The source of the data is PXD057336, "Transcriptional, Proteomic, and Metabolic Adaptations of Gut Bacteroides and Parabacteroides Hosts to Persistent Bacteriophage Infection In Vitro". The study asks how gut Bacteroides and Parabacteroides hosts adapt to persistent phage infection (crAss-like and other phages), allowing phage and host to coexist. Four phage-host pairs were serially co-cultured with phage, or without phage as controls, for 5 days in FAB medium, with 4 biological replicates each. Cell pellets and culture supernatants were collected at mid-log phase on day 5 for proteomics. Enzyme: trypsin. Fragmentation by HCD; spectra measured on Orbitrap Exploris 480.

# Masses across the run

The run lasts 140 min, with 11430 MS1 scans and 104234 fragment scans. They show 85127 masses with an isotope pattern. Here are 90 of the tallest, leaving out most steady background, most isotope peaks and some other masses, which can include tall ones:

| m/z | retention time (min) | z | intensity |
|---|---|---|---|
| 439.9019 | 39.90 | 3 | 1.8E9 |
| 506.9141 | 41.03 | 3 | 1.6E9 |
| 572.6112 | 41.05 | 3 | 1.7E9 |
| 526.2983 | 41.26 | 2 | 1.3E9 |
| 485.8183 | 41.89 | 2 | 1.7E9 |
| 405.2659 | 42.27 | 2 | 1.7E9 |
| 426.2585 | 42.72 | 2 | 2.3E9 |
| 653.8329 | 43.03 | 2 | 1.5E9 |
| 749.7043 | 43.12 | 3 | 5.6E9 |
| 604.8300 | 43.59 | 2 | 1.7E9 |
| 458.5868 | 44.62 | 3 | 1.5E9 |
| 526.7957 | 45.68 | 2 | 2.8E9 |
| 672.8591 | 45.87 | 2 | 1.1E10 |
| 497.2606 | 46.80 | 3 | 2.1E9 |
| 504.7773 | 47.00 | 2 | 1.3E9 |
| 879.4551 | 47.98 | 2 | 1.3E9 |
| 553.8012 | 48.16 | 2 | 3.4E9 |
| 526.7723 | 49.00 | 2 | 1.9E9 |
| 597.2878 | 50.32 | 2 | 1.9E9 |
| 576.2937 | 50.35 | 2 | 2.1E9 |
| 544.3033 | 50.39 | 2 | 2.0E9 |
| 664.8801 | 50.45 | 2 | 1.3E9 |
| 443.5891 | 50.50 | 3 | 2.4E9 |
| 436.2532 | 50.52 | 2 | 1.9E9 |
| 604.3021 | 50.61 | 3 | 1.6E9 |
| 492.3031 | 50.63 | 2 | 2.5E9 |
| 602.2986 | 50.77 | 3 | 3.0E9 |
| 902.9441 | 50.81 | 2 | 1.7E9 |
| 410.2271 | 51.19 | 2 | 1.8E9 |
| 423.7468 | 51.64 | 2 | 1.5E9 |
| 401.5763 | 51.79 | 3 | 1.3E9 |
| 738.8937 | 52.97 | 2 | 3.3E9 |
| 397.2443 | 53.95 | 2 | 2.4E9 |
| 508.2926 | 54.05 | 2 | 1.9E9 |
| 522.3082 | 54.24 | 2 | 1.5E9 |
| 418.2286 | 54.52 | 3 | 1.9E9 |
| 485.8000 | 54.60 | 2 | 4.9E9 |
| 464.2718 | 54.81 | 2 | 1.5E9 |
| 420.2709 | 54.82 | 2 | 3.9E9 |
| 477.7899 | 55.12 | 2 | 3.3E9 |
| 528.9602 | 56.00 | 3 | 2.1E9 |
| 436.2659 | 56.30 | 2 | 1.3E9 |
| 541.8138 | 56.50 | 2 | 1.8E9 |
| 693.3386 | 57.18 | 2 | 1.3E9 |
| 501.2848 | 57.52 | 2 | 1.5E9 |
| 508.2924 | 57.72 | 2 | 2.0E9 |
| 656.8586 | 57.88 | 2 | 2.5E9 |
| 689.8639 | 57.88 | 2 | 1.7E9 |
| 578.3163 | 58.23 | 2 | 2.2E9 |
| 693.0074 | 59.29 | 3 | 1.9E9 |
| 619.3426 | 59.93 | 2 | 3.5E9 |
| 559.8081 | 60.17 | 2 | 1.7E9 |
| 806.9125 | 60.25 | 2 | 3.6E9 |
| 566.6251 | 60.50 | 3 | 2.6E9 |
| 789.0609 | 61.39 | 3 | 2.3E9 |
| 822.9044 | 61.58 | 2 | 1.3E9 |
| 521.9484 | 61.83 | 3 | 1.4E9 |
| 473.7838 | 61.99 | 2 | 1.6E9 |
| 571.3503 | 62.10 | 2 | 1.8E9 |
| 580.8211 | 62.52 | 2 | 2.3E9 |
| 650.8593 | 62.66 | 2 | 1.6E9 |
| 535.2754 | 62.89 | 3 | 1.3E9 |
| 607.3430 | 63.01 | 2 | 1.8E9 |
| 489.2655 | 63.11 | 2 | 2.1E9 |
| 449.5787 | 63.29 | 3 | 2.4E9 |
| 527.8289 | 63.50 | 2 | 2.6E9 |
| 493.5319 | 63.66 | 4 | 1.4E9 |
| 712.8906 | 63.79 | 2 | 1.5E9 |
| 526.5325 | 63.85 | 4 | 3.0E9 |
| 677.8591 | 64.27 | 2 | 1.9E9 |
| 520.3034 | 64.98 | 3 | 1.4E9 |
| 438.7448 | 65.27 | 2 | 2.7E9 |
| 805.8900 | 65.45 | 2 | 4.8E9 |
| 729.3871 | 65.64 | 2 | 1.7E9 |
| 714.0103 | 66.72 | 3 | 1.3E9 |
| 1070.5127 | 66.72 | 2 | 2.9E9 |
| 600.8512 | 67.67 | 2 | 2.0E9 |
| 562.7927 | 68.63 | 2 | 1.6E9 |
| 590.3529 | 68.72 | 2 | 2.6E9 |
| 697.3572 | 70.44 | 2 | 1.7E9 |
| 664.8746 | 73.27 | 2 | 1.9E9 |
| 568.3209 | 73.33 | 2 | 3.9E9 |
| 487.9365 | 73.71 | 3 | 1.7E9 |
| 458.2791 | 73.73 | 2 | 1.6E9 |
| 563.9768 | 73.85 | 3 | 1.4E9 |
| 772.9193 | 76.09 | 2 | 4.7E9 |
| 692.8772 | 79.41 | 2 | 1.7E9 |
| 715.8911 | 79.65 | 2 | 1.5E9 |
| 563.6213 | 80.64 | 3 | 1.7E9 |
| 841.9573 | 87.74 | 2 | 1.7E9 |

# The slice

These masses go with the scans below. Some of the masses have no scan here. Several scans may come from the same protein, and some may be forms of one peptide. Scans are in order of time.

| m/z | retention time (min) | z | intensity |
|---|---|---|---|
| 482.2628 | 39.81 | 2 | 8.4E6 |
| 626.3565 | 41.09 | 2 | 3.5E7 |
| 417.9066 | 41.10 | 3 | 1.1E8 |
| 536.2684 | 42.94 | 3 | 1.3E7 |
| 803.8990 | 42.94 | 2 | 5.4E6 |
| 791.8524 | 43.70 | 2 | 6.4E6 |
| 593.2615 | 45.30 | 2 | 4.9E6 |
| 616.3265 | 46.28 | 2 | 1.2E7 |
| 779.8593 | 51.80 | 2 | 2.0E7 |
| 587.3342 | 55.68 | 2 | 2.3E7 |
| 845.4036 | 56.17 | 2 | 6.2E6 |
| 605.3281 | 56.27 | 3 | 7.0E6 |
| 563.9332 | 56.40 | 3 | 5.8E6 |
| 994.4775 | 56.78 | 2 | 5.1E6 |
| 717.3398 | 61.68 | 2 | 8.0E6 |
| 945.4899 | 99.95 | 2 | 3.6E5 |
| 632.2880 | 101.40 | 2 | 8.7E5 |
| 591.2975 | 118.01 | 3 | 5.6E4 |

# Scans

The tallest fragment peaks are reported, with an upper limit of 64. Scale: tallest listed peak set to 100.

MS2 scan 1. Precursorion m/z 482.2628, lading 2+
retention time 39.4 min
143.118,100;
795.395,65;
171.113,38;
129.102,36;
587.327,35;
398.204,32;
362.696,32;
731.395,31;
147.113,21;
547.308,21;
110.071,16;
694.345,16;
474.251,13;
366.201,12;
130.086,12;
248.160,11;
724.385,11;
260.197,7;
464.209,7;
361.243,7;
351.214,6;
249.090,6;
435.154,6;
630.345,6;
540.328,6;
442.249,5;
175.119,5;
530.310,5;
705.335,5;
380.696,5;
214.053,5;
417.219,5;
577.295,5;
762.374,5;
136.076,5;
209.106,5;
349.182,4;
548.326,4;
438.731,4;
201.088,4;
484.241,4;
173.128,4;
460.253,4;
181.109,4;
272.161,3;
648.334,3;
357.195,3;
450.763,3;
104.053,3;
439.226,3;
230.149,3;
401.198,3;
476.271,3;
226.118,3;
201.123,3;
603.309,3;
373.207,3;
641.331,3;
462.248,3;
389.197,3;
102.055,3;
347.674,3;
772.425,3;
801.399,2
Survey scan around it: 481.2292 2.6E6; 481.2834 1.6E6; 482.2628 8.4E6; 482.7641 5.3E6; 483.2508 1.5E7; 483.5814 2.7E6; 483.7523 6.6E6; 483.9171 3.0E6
Best candidate: no reliable match
A peptide near this m/z would explain some peaks: AVTM[+15.9949]ADITK/2 at m/z 483.25, with y1 147.113, b2 171.113, y2 248.160, b3 272.161, y3 361.243, y4 476.271, y5 547.308, y6 694.345, y7 795.395

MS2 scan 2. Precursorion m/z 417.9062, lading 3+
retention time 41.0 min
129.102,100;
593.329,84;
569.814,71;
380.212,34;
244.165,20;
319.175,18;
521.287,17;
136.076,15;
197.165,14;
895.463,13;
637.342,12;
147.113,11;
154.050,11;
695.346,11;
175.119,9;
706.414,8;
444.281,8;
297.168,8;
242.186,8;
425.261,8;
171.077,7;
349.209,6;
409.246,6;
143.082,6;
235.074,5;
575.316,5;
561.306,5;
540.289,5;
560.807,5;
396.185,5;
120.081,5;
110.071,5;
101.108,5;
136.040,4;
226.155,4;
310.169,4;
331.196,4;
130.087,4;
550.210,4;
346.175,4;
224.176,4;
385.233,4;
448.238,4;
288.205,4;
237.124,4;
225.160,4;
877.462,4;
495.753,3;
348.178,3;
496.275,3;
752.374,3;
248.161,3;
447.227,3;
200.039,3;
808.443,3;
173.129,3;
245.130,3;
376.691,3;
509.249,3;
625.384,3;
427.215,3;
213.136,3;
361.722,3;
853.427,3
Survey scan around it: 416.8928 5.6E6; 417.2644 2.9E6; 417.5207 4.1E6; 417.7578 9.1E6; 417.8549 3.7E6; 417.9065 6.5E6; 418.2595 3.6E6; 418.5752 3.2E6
Best candidate: IPTRQPDLSPK (confidence 99%)
Protein: Peptidase S41 (DWX27_01030, A0A415NG63, Bacteroides intestinalis)
Ions assigned:
- y1-H2O, 129.102
- y10^2, 569.814
- y10^3, 380.212
- y2, 244.165
- y9^2, 521.287
- y1, 147.113
- PTRQPD internal, 695.346
- y4, 444.281
- y10-NH3^2, 561.306
- y10-H2O^2, 560.807
- imm K, 101.108
- y2-H2O, 226.155
- y3, 331.196
- y1-NH3, 130.087

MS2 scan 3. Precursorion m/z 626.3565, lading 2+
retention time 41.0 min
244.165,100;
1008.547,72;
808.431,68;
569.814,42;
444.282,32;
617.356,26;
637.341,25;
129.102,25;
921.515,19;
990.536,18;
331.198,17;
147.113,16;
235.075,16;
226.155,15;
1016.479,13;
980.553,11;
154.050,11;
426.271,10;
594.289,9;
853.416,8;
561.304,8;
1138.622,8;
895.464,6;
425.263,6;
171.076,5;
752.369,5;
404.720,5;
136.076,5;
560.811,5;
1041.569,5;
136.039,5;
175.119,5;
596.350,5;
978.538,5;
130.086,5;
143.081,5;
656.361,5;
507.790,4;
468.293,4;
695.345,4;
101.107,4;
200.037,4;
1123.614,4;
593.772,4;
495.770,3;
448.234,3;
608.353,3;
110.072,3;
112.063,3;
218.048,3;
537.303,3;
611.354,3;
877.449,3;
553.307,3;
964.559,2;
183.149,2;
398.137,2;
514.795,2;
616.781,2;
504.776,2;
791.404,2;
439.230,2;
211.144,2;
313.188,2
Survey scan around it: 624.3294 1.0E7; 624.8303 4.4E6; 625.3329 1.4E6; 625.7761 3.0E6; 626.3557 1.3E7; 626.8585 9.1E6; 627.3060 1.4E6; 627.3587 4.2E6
The same neutral mass as scan 2, at another charge and at about the same time. Shared peaks include scan 2's y1, y2, y3, y4 and y10^2.
Best candidate: IPTRQPDLSPK (confidence 99%)
Protein: Peptidase S41 (DWX27_01030, A0A415NG63, Bacteroides intestinalis)
Ions assigned:
- y2, 244.165
- b9, 1008.547
- b7, 808.431
- y10^2, 569.814
- y4, 444.282
- parent-H2O^2, 617.356
- y1-H2O, 129.102
- b8, 921.515
- b9-H2O, 990.536
- y3, 331.198
- y1, 147.113
- y2-H2O, 226.155
- a9, 980.553
- y4-H2O, 426.271
- y10-NH3^2, 561.304
- y10, 1138.622
- b7^2, 404.720
- y10-H2O^2, 560.811
- y9, 1041.569
- b5, 596.350
- y1-NH3, 130.086
- y6, 656.361
- b4, 468.293
- PTRQPD internal, 695.345
- imm K, 101.107
- b9-H2O^2, 495.770
- b10^2, 553.307
- a2, 183.149
- b9^2, 504.776
- b7-NH3, 791.404
- b2, 211.144
- y3-H2O, 313.188
Probable co-eluting peptide: SM[+15.9949]YTDPDHLR/2 at m/z 625.78, with y1 175.119, b2 235.075, b3 398.137, y3 425.263, y5 637.341, y6 752.369, y7 853.416, y8 1016.479

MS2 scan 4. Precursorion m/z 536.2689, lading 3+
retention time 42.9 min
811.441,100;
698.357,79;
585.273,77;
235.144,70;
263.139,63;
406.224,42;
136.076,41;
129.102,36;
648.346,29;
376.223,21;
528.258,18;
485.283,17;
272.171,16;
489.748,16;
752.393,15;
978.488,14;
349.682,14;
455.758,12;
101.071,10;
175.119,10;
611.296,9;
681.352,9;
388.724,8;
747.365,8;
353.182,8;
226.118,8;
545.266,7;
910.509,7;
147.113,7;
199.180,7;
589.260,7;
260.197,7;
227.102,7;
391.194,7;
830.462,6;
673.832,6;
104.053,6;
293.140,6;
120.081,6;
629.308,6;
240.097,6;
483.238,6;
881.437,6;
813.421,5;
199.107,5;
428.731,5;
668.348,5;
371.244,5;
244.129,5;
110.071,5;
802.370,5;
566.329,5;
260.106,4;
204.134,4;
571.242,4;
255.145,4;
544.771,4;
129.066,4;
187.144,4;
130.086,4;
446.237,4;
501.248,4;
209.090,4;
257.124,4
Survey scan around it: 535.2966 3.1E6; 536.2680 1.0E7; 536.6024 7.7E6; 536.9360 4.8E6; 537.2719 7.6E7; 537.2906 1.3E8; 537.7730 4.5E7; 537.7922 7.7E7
Best candidate: QQIMQPEADAYKGK (confidence 99%)
Protein: Peptidase S41 (DWX27_01030, A0A415NG63, Bacteroides intestinalis)
Ions assigned:
- imm Y, 136.076
- y1-H2O, 129.102
- y9^2, 489.748
- y7, 752.393
- y9, 978.488
- a1, 101.071
- b5-H2O, 611.296
- y6, 681.352
- b3-NH3, 353.182
- y10-NH3^2, 545.266
- y1, 147.113
- imm M, 104.053
- b5, 629.308
- b2-NH3, 240.097
- b4-H2O, 483.238
- y8, 881.437
- y5, 566.329
- y2, 204.134
- y10-H2O^2, 544.771
- y1-NH3, 130.086
- b4, 501.248
- b2, 257.124

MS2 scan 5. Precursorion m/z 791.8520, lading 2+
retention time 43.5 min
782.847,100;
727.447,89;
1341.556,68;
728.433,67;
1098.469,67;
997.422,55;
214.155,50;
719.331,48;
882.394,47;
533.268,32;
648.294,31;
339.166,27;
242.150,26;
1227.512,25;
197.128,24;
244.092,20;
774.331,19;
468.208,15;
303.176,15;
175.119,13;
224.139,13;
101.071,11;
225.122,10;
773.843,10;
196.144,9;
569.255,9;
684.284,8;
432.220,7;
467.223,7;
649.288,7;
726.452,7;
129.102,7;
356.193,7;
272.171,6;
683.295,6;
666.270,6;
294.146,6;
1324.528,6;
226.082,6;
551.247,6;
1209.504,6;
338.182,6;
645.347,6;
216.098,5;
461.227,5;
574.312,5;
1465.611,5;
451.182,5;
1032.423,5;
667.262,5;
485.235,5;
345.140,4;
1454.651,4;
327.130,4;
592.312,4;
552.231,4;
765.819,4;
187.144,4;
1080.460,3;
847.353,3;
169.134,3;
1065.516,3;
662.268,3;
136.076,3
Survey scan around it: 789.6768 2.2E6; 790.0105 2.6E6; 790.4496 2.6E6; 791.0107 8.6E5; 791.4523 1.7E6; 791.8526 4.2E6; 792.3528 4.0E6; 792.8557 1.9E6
Best candidate: QLNETDYADTEQR (confidence 99%)
Protein: Nodulation protein L (DWX27_04760, A0A415AQ09, Bacteroides intestinalis)
Ions assigned:
- parent-H2O^2, 782.847
- y11, 1341.556
- y9, 1098.469
- y8, 997.422
- a2, 214.155
- y6, 719.331
- y7, 882.394
- y4, 533.268
- y5, 648.294
- b3-NH3, 339.166
- b2, 242.150
- y10, 1227.512
- NE internal, 244.092
- b4-NH3, 468.208
- y2, 303.176
- y1, 175.119
- b2-H2O, 224.139
- a1, 101.071
- b2-NH3, 225.122
- b5-NH3, 569.255
- b6-NH3, 684.284
- y3, 432.220
- b4-H2O, 467.223
- b3, 356.193
- b6-H2O, 683.295
- y11-NH3, 1324.528
- NE-H2O internal, 226.082
- y10-H2O, 1209.504
- b3-H2O, 338.182
- NE-CO internal, 216.098
- TDYA internal, 451.182
- b9-H2O, 1032.423
- b4, 485.235
- NET internal, 345.140
- y12, 1454.651
- NET-H2O internal, 327.130
- y9-H2O, 1080.460
- b7-NH3, 847.353
- imm Y, 136.076

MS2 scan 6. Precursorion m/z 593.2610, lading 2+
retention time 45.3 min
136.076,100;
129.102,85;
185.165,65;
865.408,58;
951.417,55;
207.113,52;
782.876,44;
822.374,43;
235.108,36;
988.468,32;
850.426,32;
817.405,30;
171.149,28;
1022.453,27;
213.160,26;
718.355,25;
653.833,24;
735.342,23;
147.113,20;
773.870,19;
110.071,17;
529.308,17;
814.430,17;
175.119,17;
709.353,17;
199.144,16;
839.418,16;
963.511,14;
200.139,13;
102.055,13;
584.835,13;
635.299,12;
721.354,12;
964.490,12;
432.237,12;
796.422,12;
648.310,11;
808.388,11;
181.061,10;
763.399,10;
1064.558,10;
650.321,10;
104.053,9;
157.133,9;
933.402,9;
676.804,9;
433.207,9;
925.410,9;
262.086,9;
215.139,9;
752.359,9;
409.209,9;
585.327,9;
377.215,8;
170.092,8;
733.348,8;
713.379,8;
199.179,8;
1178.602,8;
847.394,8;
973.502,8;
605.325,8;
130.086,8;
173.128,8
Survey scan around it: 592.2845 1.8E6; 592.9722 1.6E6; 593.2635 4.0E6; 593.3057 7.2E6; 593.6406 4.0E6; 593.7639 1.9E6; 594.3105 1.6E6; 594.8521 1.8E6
Best candidate: YAESSTDAWR (confidence 99%)
Protein: Peptidase S41 (DWX27_01030, A0A415NG63, Bacteroides intestinalis)
Ions assigned:
- imm Y, 136.076
- y8, 951.417
- a2, 207.113
- y7, 822.374
- b2, 235.108
- y9, 1022.453
- y6, 735.342
- y1, 175.119
- imm E, 102.055
- y3, 432.237
- y5, 648.310
- y8-H2O, 933.402
Probable co-eluting peptide: VLEEGANTLSKEETTR/3 at m/z 592.97, with b2 213.160, y3 377.215, y5 635.299, y6 763.399, y7 850.426, y8 963.511, y9 1064.558, y10 1178.602

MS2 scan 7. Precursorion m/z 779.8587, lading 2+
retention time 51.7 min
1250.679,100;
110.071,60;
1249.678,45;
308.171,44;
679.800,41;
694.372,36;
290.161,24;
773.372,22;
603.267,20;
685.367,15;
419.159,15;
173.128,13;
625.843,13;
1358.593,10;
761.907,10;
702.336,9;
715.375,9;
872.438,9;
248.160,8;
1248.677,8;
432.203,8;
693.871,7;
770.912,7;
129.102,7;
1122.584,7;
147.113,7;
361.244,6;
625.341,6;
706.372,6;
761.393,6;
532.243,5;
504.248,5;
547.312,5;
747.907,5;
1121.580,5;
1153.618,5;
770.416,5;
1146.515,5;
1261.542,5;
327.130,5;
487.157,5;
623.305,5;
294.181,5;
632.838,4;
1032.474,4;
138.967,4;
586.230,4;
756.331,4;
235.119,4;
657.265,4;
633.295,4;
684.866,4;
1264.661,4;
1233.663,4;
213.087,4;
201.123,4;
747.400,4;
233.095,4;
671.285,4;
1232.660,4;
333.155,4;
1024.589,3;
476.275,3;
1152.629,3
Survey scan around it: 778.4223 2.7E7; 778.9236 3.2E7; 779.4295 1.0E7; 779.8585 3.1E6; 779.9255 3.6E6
Best candidate: SIPDNC[+57.0215]VAVGNPC[+57.0215]R (confidence 99%)
Protein: Nodulation protein L (DWX27_04760, A0A415AQ09, Bacteroides intestinalis)
Ions assigned:
- y12^2, 679.800
- y7, 773.372
- y5, 603.267
- a2, 173.128
- y12, 1358.593
- y6, 702.336
- y8, 872.438
- y3, 432.203
- y10, 1146.515
- y11, 1261.542
- PDN internal, 327.130
- PDNC[+57.0215] internal, 487.157
- y9, 1032.474
- PDNC[+57.0215]V internal, 586.230
- PDNC[+57.0215]VA internal, 657.265
- b2, 201.123
- y12-NH3^2, 671.285

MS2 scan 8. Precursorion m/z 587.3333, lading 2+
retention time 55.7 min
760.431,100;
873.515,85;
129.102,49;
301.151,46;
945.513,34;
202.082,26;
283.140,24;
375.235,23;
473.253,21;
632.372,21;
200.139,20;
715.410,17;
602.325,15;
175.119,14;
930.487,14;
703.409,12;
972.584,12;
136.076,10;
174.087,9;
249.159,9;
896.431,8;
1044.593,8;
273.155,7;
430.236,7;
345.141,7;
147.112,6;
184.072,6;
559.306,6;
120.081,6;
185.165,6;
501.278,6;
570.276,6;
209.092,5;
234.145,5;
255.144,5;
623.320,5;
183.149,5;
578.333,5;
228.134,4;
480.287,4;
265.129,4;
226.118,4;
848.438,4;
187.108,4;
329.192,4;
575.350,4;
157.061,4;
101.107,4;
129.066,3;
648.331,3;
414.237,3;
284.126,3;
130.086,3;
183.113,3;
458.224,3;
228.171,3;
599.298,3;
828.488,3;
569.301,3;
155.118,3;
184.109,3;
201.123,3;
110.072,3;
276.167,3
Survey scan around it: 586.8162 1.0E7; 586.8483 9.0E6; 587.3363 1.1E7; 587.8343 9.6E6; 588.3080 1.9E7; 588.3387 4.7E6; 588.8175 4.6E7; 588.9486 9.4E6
Best candidate: NSVIGAGSIVTR (confidence 99%)
Protein: Nodulation protein L (DWX27_04760, A0A415AQ09, Bacteroides intestinalis)
Ions assigned:
- y8, 760.431
- y9, 873.515
- b3, 301.151
- b2, 202.082
- b3-H2O, 283.140
- y3, 375.235
- y6, 632.372
- y1, 175.119
- y7, 703.409
- y10, 972.584
- a2, 174.087
- a3, 273.155
- b2-H2O, 184.072
- parent-H2O^2, 578.333
- SV internal, 187.108
- y5, 575.350
- b4, 414.237
- b3-NH3, 284.126
- SI-H2O internal, 183.113
- SI internal, 201.123
- y2, 276.167
Probable co-eluting peptide: AGTDILTATPGR/2 at m/z 586.82, with b2 129.066, y3 329.192, b4 345.141, b5 458.224, y5 501.278, y6 602.325, y7 715.410

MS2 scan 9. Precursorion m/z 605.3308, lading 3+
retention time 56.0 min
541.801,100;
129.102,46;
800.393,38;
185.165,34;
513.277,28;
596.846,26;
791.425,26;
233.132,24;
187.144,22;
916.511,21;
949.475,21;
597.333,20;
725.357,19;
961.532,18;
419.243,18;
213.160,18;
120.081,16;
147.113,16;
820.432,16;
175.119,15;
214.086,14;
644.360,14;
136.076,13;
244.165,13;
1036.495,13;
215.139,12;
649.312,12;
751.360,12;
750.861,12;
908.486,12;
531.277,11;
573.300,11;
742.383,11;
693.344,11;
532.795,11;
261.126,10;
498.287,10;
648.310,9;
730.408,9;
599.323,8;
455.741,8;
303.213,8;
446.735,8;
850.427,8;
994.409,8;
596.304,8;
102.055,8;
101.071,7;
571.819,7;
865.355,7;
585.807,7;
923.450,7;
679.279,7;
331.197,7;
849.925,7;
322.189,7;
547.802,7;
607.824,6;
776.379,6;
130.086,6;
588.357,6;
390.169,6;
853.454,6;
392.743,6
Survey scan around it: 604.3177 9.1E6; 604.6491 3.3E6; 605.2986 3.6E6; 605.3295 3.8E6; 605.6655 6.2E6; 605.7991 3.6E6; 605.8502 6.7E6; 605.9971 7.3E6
Best candidate: NRIEPDKGLFIAESPK (confidence 99%)
Protein: RNA methyltransferase (DWZ32_14560, A0AB37M9R4, Bacteroides intestinalis)
Ions assigned:
- y1-H2O, 129.102
- b4, 513.277
- y7, 791.425
- b6, 725.357
- y9, 961.532
- imm F, 120.081
- y1, 147.113
- y6, 644.360
- y2, 244.165
- y5, 531.277
- parent-H2O^3, 599.323
- b8^2, 455.741
- b8-H2O^2, 446.735
- imm E, 102.055
- y3, 331.197
- y1-NH3, 130.086
- b7, 853.454

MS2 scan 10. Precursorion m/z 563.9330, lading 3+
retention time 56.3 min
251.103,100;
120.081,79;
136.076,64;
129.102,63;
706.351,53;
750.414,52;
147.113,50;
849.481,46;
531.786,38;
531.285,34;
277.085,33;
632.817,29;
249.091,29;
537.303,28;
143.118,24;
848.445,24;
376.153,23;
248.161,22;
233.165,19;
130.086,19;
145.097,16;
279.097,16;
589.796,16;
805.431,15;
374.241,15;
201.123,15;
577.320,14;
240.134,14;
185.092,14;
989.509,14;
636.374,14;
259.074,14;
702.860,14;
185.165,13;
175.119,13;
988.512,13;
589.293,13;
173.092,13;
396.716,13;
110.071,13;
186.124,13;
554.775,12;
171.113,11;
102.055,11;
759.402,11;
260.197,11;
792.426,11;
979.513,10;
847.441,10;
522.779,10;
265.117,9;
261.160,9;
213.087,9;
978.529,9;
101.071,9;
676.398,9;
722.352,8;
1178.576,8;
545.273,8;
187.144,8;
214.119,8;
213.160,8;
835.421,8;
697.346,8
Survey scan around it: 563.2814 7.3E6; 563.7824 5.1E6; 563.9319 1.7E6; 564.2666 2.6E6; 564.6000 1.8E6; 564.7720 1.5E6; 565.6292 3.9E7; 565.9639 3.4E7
Best candidate: DYFSDEKEVTVETK (confidence 99%)
Protein: Peptidase S41 (DWX27_01030, A0A415NG63, Bacteroides intestinalis)
Ions assigned:
- a2, 251.103
- imm F, 120.081
- imm Y, 136.076
- y1-H2O, 129.102
- y12^2, 706.351
- y1, 147.113
- y9^2, 531.786
- y11^2, 632.817
- y2, 248.161
- y1-NH3, 130.086
- b2, 279.097
- y7, 805.431
- VT internal, 201.123
- y5, 577.320
- imm E, 102.055
- y9-H2O^2, 522.779
- y12-H2O^2, 697.346
Probable co-eluting peptide: M[+15.9949]EVNVYNIK/2 at m/z 563.28, with y2 260.197, b2 277.085, y3 374.241, b3 376.153, y4 537.303, y5 636.374, y6 750.414, y7 849.481, y8 978.529

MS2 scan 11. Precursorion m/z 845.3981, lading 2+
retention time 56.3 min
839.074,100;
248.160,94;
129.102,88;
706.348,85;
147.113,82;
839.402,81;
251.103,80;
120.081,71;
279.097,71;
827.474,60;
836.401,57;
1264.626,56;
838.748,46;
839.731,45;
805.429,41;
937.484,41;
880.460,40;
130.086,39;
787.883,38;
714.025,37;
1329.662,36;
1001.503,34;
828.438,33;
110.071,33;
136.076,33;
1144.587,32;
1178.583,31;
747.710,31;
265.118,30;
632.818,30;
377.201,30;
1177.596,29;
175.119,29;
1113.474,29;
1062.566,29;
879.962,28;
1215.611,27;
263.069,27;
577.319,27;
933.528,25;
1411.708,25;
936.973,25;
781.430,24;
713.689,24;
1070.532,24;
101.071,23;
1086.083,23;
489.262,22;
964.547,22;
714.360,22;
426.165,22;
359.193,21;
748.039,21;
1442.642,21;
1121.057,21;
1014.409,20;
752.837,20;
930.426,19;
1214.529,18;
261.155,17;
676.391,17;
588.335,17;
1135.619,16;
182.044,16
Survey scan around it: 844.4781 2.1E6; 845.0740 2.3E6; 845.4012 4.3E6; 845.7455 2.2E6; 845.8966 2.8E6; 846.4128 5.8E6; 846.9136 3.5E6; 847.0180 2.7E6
The same neutral mass as scan 10, at another charge and at about the same time. Recurring here: scan 10's b2, y1, y2, y5, y7, y11^2 and y12^2.
Best candidate: DYFSDEKEVTVETK (confidence 99%)
Protein: Peptidase S41 (DWX27_01030, A0A415NG63, Bacteroides intestinalis)
Ions assigned:
- y2, 248.160
- y1-H2O, 129.102
- y12^2, 706.348
- y1, 147.113
- a2, 251.103
- imm F, 120.081
- b2, 279.097
- parent-H2O^2, 836.401
- y11, 1264.626
- y7, 805.429
- y1-NH3, 130.086
- y13^2, 787.883
- imm Y, 136.076
- y11^2, 632.818
- y3, 377.201
- y10, 1177.596
- b9, 1113.474
- y9, 1062.566
- y5, 577.319
- y8, 933.528
- y12, 1411.708
- b3, 426.165
- y3-H2O, 359.193
- b12, 1442.642
- b8, 1014.409
- b10, 1214.529
- y6, 676.391

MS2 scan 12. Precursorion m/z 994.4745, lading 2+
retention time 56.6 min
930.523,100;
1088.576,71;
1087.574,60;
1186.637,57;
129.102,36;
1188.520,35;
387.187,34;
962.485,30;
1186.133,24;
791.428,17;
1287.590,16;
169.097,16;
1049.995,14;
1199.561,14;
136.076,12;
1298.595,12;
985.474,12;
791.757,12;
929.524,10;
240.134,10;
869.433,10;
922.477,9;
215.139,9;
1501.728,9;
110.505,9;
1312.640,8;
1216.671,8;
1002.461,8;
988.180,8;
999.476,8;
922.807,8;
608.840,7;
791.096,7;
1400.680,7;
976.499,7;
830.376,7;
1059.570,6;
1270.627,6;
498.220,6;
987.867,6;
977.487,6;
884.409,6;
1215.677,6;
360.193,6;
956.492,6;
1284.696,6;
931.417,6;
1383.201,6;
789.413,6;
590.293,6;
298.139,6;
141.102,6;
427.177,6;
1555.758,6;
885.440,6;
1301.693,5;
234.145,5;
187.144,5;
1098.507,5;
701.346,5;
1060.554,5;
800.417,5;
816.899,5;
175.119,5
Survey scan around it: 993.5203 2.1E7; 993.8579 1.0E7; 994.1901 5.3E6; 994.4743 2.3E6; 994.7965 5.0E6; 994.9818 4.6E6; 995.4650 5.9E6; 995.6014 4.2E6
Best candidate: ESGNVTLVGEATGGDTGNGPR (confidence 90%)
Protein: Peptidase S41 (DWX27_01030, A0A415NG63, Bacteroides intestinalis)
Ions assigned:
- y13, 1188.520
- y14, 1287.590
- parent-H2O^2, 985.474
- y16, 1501.728
- y11, 1002.461
- y15, 1400.680
- y9, 830.376
- y10, 931.417
- b7, 701.346
- b8, 800.417
- y1, 175.119

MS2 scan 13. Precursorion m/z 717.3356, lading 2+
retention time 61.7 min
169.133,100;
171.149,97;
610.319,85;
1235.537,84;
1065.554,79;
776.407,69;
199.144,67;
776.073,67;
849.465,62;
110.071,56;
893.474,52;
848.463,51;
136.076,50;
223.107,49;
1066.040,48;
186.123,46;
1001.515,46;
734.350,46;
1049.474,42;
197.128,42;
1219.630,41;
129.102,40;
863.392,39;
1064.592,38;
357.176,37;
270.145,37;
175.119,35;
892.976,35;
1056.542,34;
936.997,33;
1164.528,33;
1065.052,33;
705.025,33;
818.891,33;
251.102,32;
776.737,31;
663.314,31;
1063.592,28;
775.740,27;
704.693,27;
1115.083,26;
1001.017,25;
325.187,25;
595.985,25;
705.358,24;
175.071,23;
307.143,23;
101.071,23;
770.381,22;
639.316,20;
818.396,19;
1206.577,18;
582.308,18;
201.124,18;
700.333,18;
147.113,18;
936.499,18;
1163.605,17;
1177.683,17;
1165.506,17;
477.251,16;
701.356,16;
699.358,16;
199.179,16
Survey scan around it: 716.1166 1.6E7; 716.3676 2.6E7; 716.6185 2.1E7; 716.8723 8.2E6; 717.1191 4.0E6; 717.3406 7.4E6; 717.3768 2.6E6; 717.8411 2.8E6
Best candidate: VVADWEAGEGIC[+57.0215]K (confidence 90%)
Protein: Nodulation protein L (DWX27_04760, A0A415AQ09, Bacteroides intestinalis)
Ions assigned:
- a2, 171.149
- y11, 1235.537
- b2, 199.144
- y7, 734.350
- y9, 1049.474
- y1-H2O, 129.102
- y8, 863.392
- GEGI internal, 357.176
- y6, 663.314
- y2, 307.143
- b6, 700.333
- y1, 147.113
- y4, 477.251

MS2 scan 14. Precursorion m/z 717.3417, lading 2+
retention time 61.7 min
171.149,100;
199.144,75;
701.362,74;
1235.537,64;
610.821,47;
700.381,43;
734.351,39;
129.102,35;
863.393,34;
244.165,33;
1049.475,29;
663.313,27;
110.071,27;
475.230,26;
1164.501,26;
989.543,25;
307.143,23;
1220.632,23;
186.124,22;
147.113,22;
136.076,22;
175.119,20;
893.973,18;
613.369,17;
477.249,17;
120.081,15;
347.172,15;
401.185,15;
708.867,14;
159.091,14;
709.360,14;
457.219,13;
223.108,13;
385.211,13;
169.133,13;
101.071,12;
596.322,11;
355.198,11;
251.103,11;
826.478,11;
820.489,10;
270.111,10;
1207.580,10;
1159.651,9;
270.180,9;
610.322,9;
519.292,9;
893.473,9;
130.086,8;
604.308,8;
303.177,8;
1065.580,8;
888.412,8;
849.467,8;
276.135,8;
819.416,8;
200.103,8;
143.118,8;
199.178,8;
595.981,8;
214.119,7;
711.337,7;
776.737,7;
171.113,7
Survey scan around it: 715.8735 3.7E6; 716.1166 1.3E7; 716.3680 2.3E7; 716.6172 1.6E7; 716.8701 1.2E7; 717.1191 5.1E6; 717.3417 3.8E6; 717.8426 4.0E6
Same precursor as scan 13 and at about the same time. Shared peaks include that scan's y1, y2, y4, y6, y7, y8, y9 and y11.
Best candidate: VVADWEAGEGIC[+57.0215]K (confidence 99%)
Protein: Nodulation protein L (DWX27_04760, A0A415AQ09, Bacteroides intestinalis)
Ions assigned:
- a2, 171.149
- b2, 199.144
- y11, 1235.537
- y7, 734.351
- y1-H2O, 129.102
- y8, 863.393
- y9, 1049.475
- y6, 663.313
- y10, 1164.501
- y2, 307.143
- y1, 147.113
- y4, 477.249
- imm W, 159.091
- b4, 385.211
- b3, 270.180
- y1-NH3, 130.086

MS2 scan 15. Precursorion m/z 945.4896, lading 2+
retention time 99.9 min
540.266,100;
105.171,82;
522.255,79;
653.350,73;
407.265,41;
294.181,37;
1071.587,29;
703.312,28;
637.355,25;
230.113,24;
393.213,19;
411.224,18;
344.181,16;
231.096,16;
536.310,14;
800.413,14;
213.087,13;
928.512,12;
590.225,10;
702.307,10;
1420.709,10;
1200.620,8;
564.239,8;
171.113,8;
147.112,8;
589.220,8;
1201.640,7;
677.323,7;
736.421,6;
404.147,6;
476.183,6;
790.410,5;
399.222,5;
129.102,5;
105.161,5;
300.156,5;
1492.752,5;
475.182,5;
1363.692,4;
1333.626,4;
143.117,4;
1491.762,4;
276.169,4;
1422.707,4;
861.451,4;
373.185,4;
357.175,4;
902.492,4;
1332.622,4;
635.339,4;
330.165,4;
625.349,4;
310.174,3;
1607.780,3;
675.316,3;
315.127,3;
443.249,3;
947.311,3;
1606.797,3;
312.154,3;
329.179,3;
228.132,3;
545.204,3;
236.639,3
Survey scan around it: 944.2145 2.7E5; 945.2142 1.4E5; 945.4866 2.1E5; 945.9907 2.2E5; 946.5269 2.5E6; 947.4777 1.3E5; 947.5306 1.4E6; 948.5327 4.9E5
Best candidate: VALDAGYEPLALLC[+57.0215]EQK (confidence 90%)
Protein: RNA methyltransferase (DWZ32_14560, A0AB37M9R4, Bacteroides intestinalis)
Ions assigned:
- y9, 1071.587
- y12, 1420.709
- y10, 1200.620
- y4, 564.239
- b2, 171.113
- y1, 147.112
- y5, 677.323
- y6, 790.410
- b4, 399.222
- y1-H2O, 129.102
- y13 M+1, 1492.752
- y11, 1363.692
- a2, 143.117
- y13, 1491.762
- y7, 861.451
- y14, 1606.797

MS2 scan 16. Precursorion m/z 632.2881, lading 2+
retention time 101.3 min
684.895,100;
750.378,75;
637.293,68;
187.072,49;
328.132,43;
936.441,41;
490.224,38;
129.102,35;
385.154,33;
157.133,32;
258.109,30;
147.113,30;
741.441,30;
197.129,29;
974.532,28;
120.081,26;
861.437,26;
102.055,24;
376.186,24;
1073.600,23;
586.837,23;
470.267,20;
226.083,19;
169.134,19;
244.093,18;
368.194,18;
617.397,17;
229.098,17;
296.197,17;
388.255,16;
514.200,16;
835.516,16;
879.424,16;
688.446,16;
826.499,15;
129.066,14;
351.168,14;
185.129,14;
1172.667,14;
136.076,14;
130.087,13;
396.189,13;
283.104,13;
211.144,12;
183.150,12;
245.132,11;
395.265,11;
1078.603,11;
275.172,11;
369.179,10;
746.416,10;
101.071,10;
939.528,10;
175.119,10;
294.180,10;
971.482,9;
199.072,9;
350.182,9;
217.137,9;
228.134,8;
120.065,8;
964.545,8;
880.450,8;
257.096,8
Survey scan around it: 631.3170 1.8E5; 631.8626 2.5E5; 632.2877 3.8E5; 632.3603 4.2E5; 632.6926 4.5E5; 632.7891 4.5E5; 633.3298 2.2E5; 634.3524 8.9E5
Best candidate: C[+39.9949]LAGELFNGGDK (confidence 75%); none of these (confidence 25%)
Protein: Nodulation protein L (DWX27_04760, A0A415AQ09, Bacteroides intestinalis), if the peptide is right
Ions assigned:
- y7, 750.378
- y6, 637.293
- b3, 328.132
- y9, 936.441
- y5, 490.224
- y1-H2O, 129.102
- b4, 385.154
- AGE internal, 258.109
- y1, 147.113
- imm F, 120.081
- imm E, 102.055
- y4, 376.186
- a2, 229.098
- b5, 514.200
- y8, 879.424
- y1-NH3, 130.087
- b2, 257.096

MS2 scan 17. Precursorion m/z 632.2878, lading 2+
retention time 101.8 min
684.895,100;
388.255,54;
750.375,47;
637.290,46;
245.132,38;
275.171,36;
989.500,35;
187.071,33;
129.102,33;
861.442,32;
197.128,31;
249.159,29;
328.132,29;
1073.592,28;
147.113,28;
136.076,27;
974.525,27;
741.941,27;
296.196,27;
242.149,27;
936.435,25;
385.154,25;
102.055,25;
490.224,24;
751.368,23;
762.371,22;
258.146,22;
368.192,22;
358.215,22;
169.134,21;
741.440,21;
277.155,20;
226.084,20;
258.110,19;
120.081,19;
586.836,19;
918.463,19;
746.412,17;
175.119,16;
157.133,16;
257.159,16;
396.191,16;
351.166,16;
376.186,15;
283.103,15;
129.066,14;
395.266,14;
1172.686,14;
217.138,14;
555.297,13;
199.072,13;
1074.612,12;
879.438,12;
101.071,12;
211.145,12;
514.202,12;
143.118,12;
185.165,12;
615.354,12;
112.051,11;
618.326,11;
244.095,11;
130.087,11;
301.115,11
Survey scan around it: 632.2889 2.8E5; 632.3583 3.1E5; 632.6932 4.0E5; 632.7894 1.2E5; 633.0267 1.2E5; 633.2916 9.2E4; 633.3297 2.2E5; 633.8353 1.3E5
Best candidate: C[+39.9949]LAGELFNGGDK (confidence 70%); none of these (confidence 30%)
Protein: Nodulation protein L (DWX27_04760, A0A415AQ09, Bacteroides intestinalis), if the peptide is right
Ions assigned:
- y7, 750.375
- y6, 637.290
- y1-H2O, 129.102
- b3, 328.132
- y1, 147.113
- y9, 936.435
- b4, 385.154
- imm E, 102.055
- y5, 490.224
- imm F, 120.081
- y4, 376.186
- b5, 514.202
- y1-NH3, 130.087

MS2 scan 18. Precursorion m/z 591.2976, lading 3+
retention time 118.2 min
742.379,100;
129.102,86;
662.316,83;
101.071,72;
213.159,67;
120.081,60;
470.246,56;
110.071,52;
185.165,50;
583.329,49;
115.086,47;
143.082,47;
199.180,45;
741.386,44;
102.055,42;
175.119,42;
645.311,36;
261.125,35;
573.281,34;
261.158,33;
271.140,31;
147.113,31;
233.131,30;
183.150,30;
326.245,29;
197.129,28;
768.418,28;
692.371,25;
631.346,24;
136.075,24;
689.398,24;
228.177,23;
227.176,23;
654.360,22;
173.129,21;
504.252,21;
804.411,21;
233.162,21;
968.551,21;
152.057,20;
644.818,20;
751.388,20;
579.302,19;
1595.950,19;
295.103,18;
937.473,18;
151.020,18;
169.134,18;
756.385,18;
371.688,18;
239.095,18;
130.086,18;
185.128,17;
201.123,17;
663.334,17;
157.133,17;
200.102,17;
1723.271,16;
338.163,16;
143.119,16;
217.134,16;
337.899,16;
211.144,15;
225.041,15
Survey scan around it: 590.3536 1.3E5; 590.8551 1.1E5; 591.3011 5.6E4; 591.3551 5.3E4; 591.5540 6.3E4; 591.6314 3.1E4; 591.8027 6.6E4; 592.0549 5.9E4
Best candidate: no confident match

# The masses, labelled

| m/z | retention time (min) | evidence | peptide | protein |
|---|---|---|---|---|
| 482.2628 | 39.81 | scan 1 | not assigned | - |
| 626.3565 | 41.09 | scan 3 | IPTRQPDLSPK | Peptidase S41 (A0A415NG63) |
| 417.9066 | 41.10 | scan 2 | IPTRQPDLSPK | Peptidase S41 (A0A415NG63) |
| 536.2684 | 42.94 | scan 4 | QQIMQPEADAYKGK | Peptidase S41 (A0A415NG63) |
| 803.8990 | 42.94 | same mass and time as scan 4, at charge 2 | QQIMQPEADAYKGK | Peptidase S41 (A0A415NG63) |
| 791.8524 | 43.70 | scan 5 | QLNETDYADTEQR | Nodulation protein L (A0A415AQ09) |
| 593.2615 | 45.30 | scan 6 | YAESSTDAWR | Peptidase S41 (A0A415NG63) |
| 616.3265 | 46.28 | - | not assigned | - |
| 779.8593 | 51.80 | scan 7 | SIPDNC[+57.0215]VAVGNPC[+57.0215]R | Nodulation protein L (A0A415AQ09) |
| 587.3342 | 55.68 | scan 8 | NSVIGAGSIVTR | Nodulation protein L (A0A415AQ09) |
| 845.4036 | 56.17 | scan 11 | DYFSDEKEVTVETK | Peptidase S41 (A0A415NG63) |
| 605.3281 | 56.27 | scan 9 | NRIEPDKGLFIAESPK | RNA methyltransferase (A0AB37M9R4) |
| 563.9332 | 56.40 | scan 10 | DYFSDEKEVTVETK | Peptidase S41 (A0A415NG63) |
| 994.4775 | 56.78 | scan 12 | ESGNVTLVGEATGGDTGNGPR | Peptidase S41 (A0A415NG63) |
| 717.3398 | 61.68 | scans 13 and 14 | VVADWEAGEGIC[+57.0215]K | Nodulation protein L (A0A415AQ09) |
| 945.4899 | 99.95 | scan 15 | VALDAGYEPLALLC[+57.0215]EQK | RNA methyltransferase (A0AB37M9R4) |
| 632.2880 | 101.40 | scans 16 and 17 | C[+39.9949]LAGELFNGGDK (uncertain) | Nodulation protein L (A0A415AQ09), if the peptide is right |
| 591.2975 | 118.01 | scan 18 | not assigned | - |

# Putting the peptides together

- Scans 2, 3, 4, 6, 10, 11 and 12: 5 peptides of Peptidase S41 (DWX27_01030, A0A415NG63, Bacteroides intestinalis). These scans cover residues 169-178, 216-229, 298-311, 333-353 and 365-375 of its 415 residues.
- Scans 5, 7, 8, 13 and 14: 4 peptides of Nodulation protein L (DWX27_04760, A0A415AQ09, Bacteroides intestinalis). These scans cover residues 34-46, 122-134 and 163-188 of its 198 residues. Scans 16 and 17 may belong here too.
- Scans 9 and 15: 2 peptides of RNA methyltransferase (DWZ32_14560, A0AB37M9R4, Bacteroides intestinalis). These scans cover residues 27-42 and 46-62 of its 267 residues.